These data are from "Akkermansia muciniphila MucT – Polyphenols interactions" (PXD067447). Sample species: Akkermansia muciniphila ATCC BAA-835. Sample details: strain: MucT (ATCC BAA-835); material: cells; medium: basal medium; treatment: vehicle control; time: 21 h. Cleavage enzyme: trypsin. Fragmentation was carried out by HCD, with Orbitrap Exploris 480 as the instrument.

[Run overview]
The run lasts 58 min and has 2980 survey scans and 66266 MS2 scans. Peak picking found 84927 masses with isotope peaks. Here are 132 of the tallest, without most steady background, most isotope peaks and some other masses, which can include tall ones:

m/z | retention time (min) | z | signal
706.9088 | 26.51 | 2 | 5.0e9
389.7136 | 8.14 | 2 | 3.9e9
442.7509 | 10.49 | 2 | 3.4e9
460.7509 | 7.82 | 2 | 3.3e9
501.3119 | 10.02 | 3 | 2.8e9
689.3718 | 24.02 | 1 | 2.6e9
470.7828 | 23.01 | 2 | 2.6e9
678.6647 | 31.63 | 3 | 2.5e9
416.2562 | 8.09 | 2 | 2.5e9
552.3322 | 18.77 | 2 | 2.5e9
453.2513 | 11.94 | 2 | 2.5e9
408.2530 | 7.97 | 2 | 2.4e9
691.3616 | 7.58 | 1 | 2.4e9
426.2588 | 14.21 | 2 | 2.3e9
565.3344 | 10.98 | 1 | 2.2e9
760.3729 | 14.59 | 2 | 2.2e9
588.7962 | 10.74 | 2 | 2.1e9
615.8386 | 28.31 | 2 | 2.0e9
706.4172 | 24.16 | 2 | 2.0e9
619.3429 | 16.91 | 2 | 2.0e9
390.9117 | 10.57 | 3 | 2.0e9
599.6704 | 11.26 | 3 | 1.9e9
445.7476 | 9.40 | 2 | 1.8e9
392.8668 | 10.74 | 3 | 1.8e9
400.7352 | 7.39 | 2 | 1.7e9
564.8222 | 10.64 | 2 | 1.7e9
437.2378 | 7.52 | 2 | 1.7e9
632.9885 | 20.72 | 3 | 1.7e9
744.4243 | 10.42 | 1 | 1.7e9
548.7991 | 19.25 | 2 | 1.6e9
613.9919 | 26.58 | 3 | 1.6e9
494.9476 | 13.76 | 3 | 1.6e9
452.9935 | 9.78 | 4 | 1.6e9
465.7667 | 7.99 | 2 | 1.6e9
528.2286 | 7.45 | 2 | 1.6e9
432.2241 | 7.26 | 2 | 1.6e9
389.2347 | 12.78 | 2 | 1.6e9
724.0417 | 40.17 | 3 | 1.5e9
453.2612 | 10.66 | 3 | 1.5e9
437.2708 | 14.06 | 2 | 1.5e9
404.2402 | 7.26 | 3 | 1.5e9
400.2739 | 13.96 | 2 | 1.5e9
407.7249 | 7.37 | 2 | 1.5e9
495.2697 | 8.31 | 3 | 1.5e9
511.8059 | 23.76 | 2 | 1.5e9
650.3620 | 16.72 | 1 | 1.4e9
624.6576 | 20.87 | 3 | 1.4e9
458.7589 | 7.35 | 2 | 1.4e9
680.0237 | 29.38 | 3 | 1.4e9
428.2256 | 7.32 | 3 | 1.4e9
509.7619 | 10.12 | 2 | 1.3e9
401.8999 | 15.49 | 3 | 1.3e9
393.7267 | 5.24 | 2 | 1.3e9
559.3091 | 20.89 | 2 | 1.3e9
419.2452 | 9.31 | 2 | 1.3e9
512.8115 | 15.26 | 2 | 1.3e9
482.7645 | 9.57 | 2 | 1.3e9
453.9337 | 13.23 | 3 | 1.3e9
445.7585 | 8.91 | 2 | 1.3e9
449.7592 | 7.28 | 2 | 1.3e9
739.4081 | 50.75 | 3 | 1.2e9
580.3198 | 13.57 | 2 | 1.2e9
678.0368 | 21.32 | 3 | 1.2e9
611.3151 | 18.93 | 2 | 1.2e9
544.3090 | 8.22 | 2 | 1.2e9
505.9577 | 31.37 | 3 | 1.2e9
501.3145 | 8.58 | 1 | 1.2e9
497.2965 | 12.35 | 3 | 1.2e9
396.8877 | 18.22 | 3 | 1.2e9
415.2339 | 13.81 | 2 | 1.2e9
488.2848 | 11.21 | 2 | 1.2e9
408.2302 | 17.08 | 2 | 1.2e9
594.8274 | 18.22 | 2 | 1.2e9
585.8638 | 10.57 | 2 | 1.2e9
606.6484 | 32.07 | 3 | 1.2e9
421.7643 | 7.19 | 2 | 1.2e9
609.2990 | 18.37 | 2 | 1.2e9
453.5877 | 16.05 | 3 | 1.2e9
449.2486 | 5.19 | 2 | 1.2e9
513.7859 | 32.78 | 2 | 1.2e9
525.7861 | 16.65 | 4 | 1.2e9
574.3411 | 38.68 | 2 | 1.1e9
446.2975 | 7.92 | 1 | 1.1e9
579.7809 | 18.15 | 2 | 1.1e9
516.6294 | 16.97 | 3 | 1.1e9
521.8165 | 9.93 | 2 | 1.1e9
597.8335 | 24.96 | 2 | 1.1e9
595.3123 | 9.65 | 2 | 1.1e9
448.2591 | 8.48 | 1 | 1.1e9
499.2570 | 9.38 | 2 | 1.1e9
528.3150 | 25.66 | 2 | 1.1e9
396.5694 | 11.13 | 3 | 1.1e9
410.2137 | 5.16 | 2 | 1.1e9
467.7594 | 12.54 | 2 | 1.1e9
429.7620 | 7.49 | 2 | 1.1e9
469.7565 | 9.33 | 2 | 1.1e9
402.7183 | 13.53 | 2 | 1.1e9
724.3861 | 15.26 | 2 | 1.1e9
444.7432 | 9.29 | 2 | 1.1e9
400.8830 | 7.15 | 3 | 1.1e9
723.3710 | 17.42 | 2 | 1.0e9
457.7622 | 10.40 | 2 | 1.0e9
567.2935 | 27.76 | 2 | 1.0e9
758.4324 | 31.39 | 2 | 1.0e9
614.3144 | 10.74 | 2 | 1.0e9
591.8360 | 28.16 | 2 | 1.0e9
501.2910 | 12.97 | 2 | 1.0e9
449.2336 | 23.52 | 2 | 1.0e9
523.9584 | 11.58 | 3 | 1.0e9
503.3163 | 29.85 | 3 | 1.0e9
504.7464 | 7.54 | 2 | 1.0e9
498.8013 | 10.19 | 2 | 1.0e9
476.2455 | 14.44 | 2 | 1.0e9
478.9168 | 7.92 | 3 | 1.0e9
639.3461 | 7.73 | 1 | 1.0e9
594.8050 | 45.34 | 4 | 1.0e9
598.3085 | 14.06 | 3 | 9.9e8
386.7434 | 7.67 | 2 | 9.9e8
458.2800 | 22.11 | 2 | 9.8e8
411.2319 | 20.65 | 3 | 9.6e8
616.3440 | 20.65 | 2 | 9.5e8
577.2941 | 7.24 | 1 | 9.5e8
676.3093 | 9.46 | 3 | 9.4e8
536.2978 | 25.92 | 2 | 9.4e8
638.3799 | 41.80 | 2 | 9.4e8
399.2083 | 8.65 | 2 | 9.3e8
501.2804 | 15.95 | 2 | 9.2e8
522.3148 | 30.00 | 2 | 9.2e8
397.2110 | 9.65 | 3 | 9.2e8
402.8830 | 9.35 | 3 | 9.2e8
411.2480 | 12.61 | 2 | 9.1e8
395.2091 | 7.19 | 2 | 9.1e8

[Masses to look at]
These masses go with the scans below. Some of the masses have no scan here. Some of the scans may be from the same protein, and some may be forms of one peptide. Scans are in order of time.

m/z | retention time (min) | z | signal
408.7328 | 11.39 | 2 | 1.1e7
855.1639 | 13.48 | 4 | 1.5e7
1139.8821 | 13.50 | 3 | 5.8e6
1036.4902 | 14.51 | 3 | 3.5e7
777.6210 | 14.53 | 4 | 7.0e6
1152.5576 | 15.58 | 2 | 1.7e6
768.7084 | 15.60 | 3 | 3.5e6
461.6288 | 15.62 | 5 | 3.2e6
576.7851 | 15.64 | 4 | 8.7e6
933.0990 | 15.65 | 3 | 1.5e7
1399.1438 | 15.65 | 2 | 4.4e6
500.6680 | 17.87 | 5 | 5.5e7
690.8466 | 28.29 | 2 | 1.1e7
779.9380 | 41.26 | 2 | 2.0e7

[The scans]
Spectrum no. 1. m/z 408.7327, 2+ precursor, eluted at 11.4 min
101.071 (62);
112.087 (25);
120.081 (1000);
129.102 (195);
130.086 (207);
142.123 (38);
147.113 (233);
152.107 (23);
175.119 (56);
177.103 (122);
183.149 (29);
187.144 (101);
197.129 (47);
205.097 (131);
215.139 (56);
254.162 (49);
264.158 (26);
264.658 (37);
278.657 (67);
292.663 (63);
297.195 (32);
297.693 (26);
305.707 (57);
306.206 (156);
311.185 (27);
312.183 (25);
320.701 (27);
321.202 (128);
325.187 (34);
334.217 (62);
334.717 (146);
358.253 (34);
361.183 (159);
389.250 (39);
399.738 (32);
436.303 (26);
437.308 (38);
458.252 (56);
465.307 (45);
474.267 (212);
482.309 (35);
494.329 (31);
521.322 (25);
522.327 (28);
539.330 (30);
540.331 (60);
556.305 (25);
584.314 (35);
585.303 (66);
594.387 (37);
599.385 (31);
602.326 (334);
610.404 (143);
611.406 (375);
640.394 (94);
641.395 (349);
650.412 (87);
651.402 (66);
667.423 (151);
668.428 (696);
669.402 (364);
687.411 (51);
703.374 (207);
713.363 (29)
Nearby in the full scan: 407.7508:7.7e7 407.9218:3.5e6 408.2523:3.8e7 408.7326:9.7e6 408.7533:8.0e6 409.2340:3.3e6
Candidates:
1. LTQLGER, 99%
Source protein: Haloacid dehalogenase-like hydrolase (Amuc_0680, B2UPY2)
Identified fragments:
mz,ion
175.119,y1
361.183,y3
474.267,y4
602.326,y5
703.374,y6
215.139,b2
584.314,y5-18
585.303,y5-17
292.663,y5-18^2
197.129,b2-18
325.187,b3-18
187.144,a2
101.071,immonium Q
112.087,immonium R-17

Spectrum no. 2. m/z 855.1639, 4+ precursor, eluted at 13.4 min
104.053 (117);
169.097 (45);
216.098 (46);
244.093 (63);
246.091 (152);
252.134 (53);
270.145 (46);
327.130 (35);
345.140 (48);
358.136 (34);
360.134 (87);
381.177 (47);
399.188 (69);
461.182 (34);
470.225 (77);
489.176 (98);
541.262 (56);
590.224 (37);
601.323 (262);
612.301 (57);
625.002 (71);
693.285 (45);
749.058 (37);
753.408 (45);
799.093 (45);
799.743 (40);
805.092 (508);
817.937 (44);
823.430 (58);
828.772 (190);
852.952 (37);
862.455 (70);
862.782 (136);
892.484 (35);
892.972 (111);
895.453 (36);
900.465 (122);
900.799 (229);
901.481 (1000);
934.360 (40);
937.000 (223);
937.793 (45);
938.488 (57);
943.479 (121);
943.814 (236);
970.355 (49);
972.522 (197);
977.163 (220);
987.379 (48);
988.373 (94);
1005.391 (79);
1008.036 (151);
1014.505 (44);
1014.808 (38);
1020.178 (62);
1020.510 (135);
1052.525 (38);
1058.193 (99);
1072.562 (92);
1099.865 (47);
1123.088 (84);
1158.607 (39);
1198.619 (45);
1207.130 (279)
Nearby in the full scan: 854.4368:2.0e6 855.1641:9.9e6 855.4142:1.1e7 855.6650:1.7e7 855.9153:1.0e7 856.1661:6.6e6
Candidates:
1. MNNETENTAPATEAAAPAQAQQPATGGRGPRGPR, 99%
Source protein: Small ribosomal subunit protein uS5 (rpsE, A0A2N8I790)
Identified fragments:
mz,ion
753.408,y15^2
852.952,y17^2
901.481,y18^2
601.323,y18^3
937.000,y19^2
625.002,y19^3
972.522,y20^2
1008.036,y21^2
1072.562,y22^2
1123.088,y23^2
749.058,y23^3
1158.607,y24^2
1207.130,y25^2
805.092,y25^3
828.772,y26^3
862.455,y27^3
900.465,y28^3
943.479,y29^3
977.163,y30^3
1020.178,y31^3
1058.193,y32^3
246.091,b2
360.134,b3
489.176,b4
590.224,b5
934.360,b8
1005.391,b9
892.484,y9-17
892.972,y18-17^2
1198.619,y25-17^2
987.379,b9-18
988.373,b9-17
461.182,a4
169.097,int AP
216.098,int NT
244.093,int NE
252.134,int TAP-18
270.145,int TAP
327.130,int NET-18
345.140,int NET
358.136,int NNE
399.188,int PATE
470.225,int PATEA
541.262,int PATEAA
104.053,immonium M
862.782,y27^3 iso1
900.799,y28^3 iso1
943.814,y29^3 iso1
1020.510,y31^3 iso1

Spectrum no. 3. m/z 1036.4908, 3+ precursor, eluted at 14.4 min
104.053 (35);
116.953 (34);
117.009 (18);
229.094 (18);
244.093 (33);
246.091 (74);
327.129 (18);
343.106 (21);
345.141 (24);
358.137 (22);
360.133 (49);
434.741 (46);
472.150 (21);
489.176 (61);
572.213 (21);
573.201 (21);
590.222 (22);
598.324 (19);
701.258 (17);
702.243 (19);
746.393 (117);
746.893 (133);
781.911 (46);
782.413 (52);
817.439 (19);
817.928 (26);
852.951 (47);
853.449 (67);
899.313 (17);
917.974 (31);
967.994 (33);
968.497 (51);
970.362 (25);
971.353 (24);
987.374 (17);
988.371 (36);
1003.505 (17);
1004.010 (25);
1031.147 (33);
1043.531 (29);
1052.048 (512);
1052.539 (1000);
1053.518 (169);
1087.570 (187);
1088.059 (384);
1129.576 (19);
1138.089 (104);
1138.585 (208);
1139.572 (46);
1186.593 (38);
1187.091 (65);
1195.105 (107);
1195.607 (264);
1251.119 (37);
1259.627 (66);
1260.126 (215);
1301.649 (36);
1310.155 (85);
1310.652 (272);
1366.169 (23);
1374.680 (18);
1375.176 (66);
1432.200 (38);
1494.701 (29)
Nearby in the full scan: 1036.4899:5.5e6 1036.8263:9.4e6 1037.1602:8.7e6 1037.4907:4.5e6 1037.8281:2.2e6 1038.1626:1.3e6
Relative to scan 2, the neutral mass is about 310.18 Da lighter. Recurring here: scan 2's b2, b3, b4 and b5. Shifted by that mass, divided by the ion's charge: that scan's y15^2 to 598.324 (y12^2 here), y18^2 to 746.393 (y15^2 here), y19^2 to 781.911 (y16^2 here), y20^2 to 817.439 (y17^2 here), y21^2 to 852.951 (y18^2 here).
Candidates:
1. MNNETENTAPATEAAAPAQAQQPATGGRGPR, 99%
Source protein: Small ribosomal subunit protein uS5 (rpsE, A0A2N8I790)
Identified fragments:
mz,ion
434.741,y9^2
598.324,y12^2
746.393,y15^2
781.911,y16^2
817.439,y17^2
852.951,y18^2
967.994,y20^2
1003.505,y21^2
1052.048,y22^2
1087.570,y23^2
1138.089,y24^2
1195.105,y25^2
1259.627,y26^2
1310.155,y27^2
1374.680,y28^2
246.091,b2
360.133,b3
489.176,b4
590.222,b5
1043.531,y22-17^2
1129.576,y24-17^2
1186.593,y25-17^2
1251.119,y26-17^2
1301.649,y27-17^2
1366.169,y28-17^2
343.106,b3-17
472.150,b4-17
572.213,b5-18
573.201,b5-17
701.258,b6-18
702.243,b6-17
987.374,b9-18
988.371,b9-17
229.094,int NN
244.093,int NE
327.129,int NET-18
345.141,int NET
358.137,int NNE
104.053,immonium M
746.893,y15^2 iso1
782.413,y16^2 iso1
853.449,y18^2 iso1
968.497,y20^2 iso1
1004.010,y21^2 iso1
1138.585,y24^2 iso1
1187.091,y25-17^2 iso1
1195.607,y25^2 iso1

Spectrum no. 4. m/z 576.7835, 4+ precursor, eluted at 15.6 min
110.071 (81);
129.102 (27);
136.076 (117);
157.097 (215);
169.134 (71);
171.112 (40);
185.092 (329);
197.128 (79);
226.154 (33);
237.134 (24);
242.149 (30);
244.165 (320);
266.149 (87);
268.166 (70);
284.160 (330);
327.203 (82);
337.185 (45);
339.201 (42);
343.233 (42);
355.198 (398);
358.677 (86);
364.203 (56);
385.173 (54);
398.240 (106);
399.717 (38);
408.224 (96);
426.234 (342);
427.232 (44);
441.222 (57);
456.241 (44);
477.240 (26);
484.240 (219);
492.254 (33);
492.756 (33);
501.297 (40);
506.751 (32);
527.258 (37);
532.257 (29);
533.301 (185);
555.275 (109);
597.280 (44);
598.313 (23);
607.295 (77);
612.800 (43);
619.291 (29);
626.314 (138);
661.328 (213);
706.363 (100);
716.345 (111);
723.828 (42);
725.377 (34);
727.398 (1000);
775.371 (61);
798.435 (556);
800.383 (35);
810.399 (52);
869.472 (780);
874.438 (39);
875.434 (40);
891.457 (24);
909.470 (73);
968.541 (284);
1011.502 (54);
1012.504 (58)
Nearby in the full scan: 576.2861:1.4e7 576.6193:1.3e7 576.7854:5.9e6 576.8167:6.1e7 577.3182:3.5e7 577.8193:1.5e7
Candidates:
1. NGGHAVAVYNPEDETGRSFRK, 60%
Source protein: Haloacid dehalogenase-like hydrolase (Amuc_0680, B2UPY2), if the peptide is right
Identified fragments:
mz,ion
612.800,y10^2
661.328,y11^2
441.222,y11^3
607.295,b7
706.363,b8
129.102,y1-18
532.257,b11-17^2
110.071,immonium H
136.076,immonium Y
Likely also present: SPVAAPESAVPK [z=2] - b2 185.092, y2 244.165, b3 284.160, y3 343.233, b4 355.198, b5 426.234, y7 727.398, y8 798.435, b9 810.399, y9 869.472, b10 909.470, y10 968.541

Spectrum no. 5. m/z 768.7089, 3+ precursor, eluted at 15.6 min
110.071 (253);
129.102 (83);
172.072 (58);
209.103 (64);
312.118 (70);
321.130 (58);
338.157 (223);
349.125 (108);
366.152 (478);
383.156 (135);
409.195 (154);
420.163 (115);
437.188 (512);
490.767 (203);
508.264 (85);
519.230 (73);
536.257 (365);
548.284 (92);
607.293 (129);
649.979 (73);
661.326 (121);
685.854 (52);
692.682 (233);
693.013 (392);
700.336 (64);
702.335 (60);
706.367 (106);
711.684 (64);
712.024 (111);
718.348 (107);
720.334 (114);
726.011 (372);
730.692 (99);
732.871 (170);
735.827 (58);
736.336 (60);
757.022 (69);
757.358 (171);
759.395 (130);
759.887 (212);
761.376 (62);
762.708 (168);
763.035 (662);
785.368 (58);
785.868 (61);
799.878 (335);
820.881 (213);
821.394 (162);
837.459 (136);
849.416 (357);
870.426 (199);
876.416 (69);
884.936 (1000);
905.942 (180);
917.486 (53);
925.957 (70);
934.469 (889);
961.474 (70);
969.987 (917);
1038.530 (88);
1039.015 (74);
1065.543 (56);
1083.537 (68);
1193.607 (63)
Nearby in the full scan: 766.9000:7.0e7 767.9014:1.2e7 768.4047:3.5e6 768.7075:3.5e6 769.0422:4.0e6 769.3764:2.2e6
Candidates:
1. NGGHAVAVYNPEDETGRSFRK, 99%
Source protein: Haloacid dehalogenase-like hydrolase (Amuc_0680, B2UPY2)
Identified fragments:
mz,ion
490.767,y8^2
548.284,y9^2
661.326,y11^2
718.348,y12^2
799.878,y13^2
849.416,y14^2
884.936,y15^2
934.469,y16^2
969.987,y17^2
1038.530,y18^2
692.682,y18^3
711.684,y19^3
730.692,y20^3
172.072,b2
366.152,b4
437.188,b5
536.257,b6
607.293,b7
706.367,b8
129.102,y1-18
876.416,y15-17^2
925.957,y16-17^2
961.474,y17-17^2
349.125,b4-17
420.163,b5-17
519.230,b6-17
338.157,a4
409.195,a5
508.264,a6
762.708,prec-18^3
763.035,prec-17^3
209.103,int HA
110.071,immonium H
693.013,y18^3 iso1
712.024,y19^3 iso1

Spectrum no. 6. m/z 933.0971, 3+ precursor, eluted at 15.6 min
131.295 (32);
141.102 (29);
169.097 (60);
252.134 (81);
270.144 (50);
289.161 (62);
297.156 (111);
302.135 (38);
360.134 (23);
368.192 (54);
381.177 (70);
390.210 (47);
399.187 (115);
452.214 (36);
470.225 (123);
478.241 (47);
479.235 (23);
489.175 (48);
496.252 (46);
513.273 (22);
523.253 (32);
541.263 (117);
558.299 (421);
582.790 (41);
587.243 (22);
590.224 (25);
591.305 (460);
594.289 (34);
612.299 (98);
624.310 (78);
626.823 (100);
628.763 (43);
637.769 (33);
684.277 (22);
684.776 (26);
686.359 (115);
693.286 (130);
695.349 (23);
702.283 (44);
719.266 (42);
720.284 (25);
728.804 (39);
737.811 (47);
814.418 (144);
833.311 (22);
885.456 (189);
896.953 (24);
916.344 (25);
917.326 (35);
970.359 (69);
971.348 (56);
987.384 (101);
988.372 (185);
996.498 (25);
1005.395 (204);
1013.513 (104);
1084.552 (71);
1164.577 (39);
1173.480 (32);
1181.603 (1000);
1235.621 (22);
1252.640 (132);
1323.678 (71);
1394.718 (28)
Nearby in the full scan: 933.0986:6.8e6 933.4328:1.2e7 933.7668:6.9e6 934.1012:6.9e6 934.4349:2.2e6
Compared with scan 3, this peptide measures about 310.18 Da lighter. The peaks in common include scan 3's b3, b4 and b5. Shifted by that mass, divided by the ion's charge: scan 3's y15^2 to 591.305 (y12^2 here), y16^2 to 626.823 (y13^2 here), y22^2 to 896.953 (y19^2 here).
Candidates:
1. MNNETENTAPATEAAAPAQAQQPATGGR, 99%
Source protein: Small ribosomal subunit protein uS5 (rpsE, A0A2N8I790)
Identified fragments:
mz,ion
289.161,y3
390.210,y4
558.299,y6
686.359,y7
814.418,y8
885.456,y9
1013.513,y10
1084.552,y11
1181.603,y12
591.305,y12^2
1252.640,y13
626.823,y13^2
1323.678,y14
1394.718,y15
896.953,y19^2
360.134,b3
489.175,b4
590.224,b5
719.266,b6
833.311,b7
1005.395,b9
1173.480,b11
1164.577,y12-17
582.790,y12-17^2
1235.621,y13-17
916.344,b8-18
917.326,b8-17
987.384,b9-18
988.372,b9-17
141.102,int AP-28
169.097,int AP
252.134,int TAP-18
270.144,int TAP
297.156,int PAQ
302.135,int ATE
368.192,int APAQ
399.187,int PATE
470.225,int PATEA
496.252,int PAQAQ
541.263,int PATEAA
624.310,int PAQAQQ

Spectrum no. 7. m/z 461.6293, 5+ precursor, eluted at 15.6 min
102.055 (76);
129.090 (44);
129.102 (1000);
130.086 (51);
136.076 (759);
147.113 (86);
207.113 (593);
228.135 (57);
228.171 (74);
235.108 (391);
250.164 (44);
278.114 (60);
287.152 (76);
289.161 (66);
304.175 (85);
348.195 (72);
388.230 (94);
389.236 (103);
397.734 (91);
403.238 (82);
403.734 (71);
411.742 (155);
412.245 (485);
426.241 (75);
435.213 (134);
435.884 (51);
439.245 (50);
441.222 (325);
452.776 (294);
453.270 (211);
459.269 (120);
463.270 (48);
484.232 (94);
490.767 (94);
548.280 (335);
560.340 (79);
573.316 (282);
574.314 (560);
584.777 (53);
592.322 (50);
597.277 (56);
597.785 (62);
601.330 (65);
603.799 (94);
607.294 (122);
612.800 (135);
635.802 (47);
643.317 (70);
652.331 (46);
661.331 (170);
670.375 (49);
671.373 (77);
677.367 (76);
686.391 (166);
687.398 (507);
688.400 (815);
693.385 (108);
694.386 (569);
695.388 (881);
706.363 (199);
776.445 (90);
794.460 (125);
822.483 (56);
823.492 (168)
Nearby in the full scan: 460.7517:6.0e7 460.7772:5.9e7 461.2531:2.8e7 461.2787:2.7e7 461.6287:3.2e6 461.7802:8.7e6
Same neutral mass as scan 5, in a different charge state and at about the same time. Shared peaks include scan 5's b7, b8, y8^2, y9^2 and y11^2.
Candidates:
1. NGGHAVAVYNPEDETGRSFRK, 90%
Source protein: Haloacid dehalogenase-like hydrolase (Amuc_0680, B2UPY2)
Identified fragments:
mz,ion
147.113,y1
426.241,y7^2
490.767,y8^2
548.280,y9^2
612.800,y10^2
661.331,y11^2
441.222,y11^3
607.294,b7
706.363,b8
435.213,b9^2
129.102,y1-18
130.086,y1-17
603.799,y10-18^2
102.055,immonium E
136.076,immonium Y

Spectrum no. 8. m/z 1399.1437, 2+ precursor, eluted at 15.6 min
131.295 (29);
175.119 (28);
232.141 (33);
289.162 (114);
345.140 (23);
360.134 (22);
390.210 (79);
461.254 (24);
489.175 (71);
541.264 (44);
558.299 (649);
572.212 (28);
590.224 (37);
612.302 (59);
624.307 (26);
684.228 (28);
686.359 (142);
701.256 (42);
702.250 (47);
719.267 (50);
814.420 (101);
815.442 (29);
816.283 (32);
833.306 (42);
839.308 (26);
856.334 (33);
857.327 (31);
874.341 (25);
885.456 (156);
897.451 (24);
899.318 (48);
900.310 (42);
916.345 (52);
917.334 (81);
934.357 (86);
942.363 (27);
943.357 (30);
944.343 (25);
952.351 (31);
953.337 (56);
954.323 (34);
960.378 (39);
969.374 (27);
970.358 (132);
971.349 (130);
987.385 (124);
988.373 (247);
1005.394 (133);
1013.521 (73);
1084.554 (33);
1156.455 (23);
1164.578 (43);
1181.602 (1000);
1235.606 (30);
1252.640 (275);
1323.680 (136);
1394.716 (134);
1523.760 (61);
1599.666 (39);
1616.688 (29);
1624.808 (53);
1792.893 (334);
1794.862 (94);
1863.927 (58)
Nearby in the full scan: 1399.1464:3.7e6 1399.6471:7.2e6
Same neutral mass as scan 6, at another charge and at about the same time. Shared peaks include that scan's y8, y9, y10, y11, y12, y13, y14 and y15.
Candidates:
1. MNNETENTAPATEAAAPAQAQQPATGGR, 99%
Source protein: Small ribosomal subunit protein uS5 (rpsE, A0A2N8I790)
Identified fragments:
mz,ion
175.119,y1
232.141,y2
289.162,y3
390.210,y4
558.299,y6
686.359,y7
814.420,y8
885.456,y9
1013.521,y10
1084.554,y11
1181.602,y12
1252.640,y13
1323.680,y14
1394.716,y15
1523.760,y16
1624.808,y17
1792.893,y19
1863.927,y20
360.134,b3
489.175,b4
590.224,b5
719.267,b6
833.306,b7
934.357,b8
1005.394,b9
1616.688,b16
1164.578,y12-17
1235.606,y13-17
572.212,b5-18
701.256,b6-18
816.283,b7-17
916.345,b8-18
917.334,b8-17
987.385,b9-18
988.373,b9-17
1156.455,b11-17
1599.666,b16-17
345.140,int NET
541.264,int PATEAA
624.307,int PAQAQQ

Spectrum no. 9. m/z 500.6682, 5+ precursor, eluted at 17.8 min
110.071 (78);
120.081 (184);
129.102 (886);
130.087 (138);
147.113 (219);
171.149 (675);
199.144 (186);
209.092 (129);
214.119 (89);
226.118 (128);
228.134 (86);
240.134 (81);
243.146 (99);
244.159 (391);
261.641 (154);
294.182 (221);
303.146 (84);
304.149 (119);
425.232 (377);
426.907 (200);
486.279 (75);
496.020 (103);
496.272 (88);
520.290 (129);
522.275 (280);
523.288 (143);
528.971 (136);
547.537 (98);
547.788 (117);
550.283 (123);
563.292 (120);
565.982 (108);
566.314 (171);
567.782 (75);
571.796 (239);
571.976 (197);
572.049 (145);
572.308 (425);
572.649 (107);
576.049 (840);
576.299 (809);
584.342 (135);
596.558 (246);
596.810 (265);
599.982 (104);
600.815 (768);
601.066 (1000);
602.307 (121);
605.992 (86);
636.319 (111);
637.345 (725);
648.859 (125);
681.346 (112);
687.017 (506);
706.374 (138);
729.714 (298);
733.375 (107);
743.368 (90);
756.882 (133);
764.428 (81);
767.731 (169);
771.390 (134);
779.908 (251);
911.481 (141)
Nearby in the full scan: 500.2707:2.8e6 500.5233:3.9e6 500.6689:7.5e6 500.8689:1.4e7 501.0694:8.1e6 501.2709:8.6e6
Candidates: unknown

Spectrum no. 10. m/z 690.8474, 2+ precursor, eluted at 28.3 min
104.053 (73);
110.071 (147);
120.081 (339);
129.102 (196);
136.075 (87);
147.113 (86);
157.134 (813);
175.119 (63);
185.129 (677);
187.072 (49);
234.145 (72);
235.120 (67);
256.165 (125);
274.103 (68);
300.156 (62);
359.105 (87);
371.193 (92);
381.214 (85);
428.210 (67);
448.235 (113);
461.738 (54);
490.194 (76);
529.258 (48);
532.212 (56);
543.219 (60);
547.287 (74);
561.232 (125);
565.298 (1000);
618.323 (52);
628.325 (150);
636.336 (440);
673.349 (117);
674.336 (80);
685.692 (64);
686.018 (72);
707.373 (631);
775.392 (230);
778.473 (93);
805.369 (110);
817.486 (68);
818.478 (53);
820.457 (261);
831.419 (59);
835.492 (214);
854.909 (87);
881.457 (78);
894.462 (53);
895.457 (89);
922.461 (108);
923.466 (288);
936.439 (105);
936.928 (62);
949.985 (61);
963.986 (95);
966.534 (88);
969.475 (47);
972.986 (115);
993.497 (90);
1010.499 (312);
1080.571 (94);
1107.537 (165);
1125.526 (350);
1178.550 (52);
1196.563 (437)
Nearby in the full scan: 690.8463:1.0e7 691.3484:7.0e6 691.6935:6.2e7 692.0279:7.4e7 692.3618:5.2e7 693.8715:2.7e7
Candidates:
1. ALADSCIAAPSFSK, 99%
Source protein: Haloacid dehalogenase-like hydrolase (Amuc_0680, B2UPY2)
Identified fragments:
mz,ion
147.113,y1
234.145,y2
381.214,y3
565.298,y5
636.336,y6
707.373,y7
820.457,y8
923.466,y9
1010.499,y10
1125.526,y11
1196.563,y12
185.129,b2
256.165,b3
371.193,b4
561.232,b6
129.102,y1-18
547.287,y5-18
618.323,y6-18
1178.550,y12-18
543.219,b6-18
157.134,a2
187.072,int AD
274.103,int ADS
300.156,int LAD
120.081,immonium F
Likely also present: GSRPMVFFANMGPLRQHK [z=3] - b5 529.258, b6 628.325, b7 775.392, y6 778.473, y7 835.492, b8 922.461, y8 966.534, b9 993.497, y9 1080.571, b10 1107.537

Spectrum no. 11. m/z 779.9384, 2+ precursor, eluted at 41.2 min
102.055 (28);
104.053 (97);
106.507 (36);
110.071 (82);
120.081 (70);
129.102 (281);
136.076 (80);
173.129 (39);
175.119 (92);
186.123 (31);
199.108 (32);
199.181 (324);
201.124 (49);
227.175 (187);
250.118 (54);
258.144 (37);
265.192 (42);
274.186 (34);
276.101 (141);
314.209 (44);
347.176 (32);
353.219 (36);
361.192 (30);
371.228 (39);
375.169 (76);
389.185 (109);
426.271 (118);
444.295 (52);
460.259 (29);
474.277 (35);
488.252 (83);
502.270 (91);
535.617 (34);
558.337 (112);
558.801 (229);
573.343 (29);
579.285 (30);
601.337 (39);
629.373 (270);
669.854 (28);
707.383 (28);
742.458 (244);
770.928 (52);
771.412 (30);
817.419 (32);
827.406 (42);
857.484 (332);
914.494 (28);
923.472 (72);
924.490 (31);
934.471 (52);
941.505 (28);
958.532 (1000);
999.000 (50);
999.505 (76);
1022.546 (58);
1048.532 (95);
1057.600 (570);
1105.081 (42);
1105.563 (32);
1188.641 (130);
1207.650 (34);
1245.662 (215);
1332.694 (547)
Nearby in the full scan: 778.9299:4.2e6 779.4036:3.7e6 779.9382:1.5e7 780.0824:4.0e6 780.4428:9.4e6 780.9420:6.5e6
Candidates:
1. LLSGMVTDIANGIVR, 99%
Source protein: Haloacid dehalogenase-like hydrolase (Amuc_0680, B2UPY2)
Identified fragments:
mz,ion
175.119,y1
274.186,y2
444.295,y4
558.337,y5
629.373,y6
742.458,y7
857.484,y8
958.532,y9
1057.600,y10
1188.641,y11
1245.662,y12
1332.694,y13
227.175,b2
314.209,b3
371.228,b4
502.270,b5
601.337,b6
817.419,b8
941.505,y9-17
353.219,b4-18
199.181,a2
474.277,a5
573.343,a6
770.928,prec-18^2
173.129,int LS-28
201.124,int LS
258.144,int LSG
276.101,int SGM
375.169,int SGMV
389.185,int LSGM
104.053,immonium M
Likely also present: KLVETLAEDMGKVCLKEFGAR [z=3] - y5 579.285, y6 707.383, y8 923.472, y9 1022.546

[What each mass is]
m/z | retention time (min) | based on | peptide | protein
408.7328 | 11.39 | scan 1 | LTQLGER | Haloacid dehalogenase-like hydrolase (B2UPY2)
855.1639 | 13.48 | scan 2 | MNNETENTAPATEAAAPAQAQQPATGGRGPRGPR | rpsE
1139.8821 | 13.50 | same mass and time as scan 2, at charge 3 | MNNETENTAPATEAAAPAQAQQPATGGRGPRGPR | rpsE
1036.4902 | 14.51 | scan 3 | MNNETENTAPATEAAAPAQAQQPATGGRGPR | rpsE
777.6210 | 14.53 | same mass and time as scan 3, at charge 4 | MNNETENTAPATEAAAPAQAQQPATGGRGPR | rpsE
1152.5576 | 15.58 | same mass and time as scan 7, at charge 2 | NGGHAVAVYNPEDETGRSFRK | Haloacid dehalogenase-like hydrolase (B2UPY2)
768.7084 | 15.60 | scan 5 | NGGHAVAVYNPEDETGRSFRK | Haloacid dehalogenase-like hydrolase (B2UPY2)
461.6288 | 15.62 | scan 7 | NGGHAVAVYNPEDETGRSFRK | Haloacid dehalogenase-like hydrolase (B2UPY2)
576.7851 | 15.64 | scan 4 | NGGHAVAVYNPEDETGRSFRK (uncertain) | Haloacid dehalogenase-like hydrolase (B2UPY2), if the peptide is right
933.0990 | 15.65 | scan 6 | MNNETENTAPATEAAAPAQAQQPATGGR | rpsE
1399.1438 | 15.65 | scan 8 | MNNETENTAPATEAAAPAQAQQPATGGR | rpsE
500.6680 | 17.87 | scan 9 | unassigned | -
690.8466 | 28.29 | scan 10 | ALADSCIAAPSFSK | Haloacid dehalogenase-like hydrolase (B2UPY2)
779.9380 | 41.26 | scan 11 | LLSGMVTDIANGIVR | Haloacid dehalogenase-like hydrolase (B2UPY2)

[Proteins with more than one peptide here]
- Scans 1, 5, 7, 10 and 11: 4 peptides of Haloacid dehalogenase-like hydrolase (Amuc_0680, B2UPY2). These scans cover residues 76-82, 214-234, 262-276 and 281-294 of its 294 residues. Scan 4 may belong here too.
- Scans 2, 3, 6 and 8: 3 peptides of Small ribosomal subunit protein uS5 (rpsE, A0A2N8I790). These scans cover residues 1-34 of its 220 residues.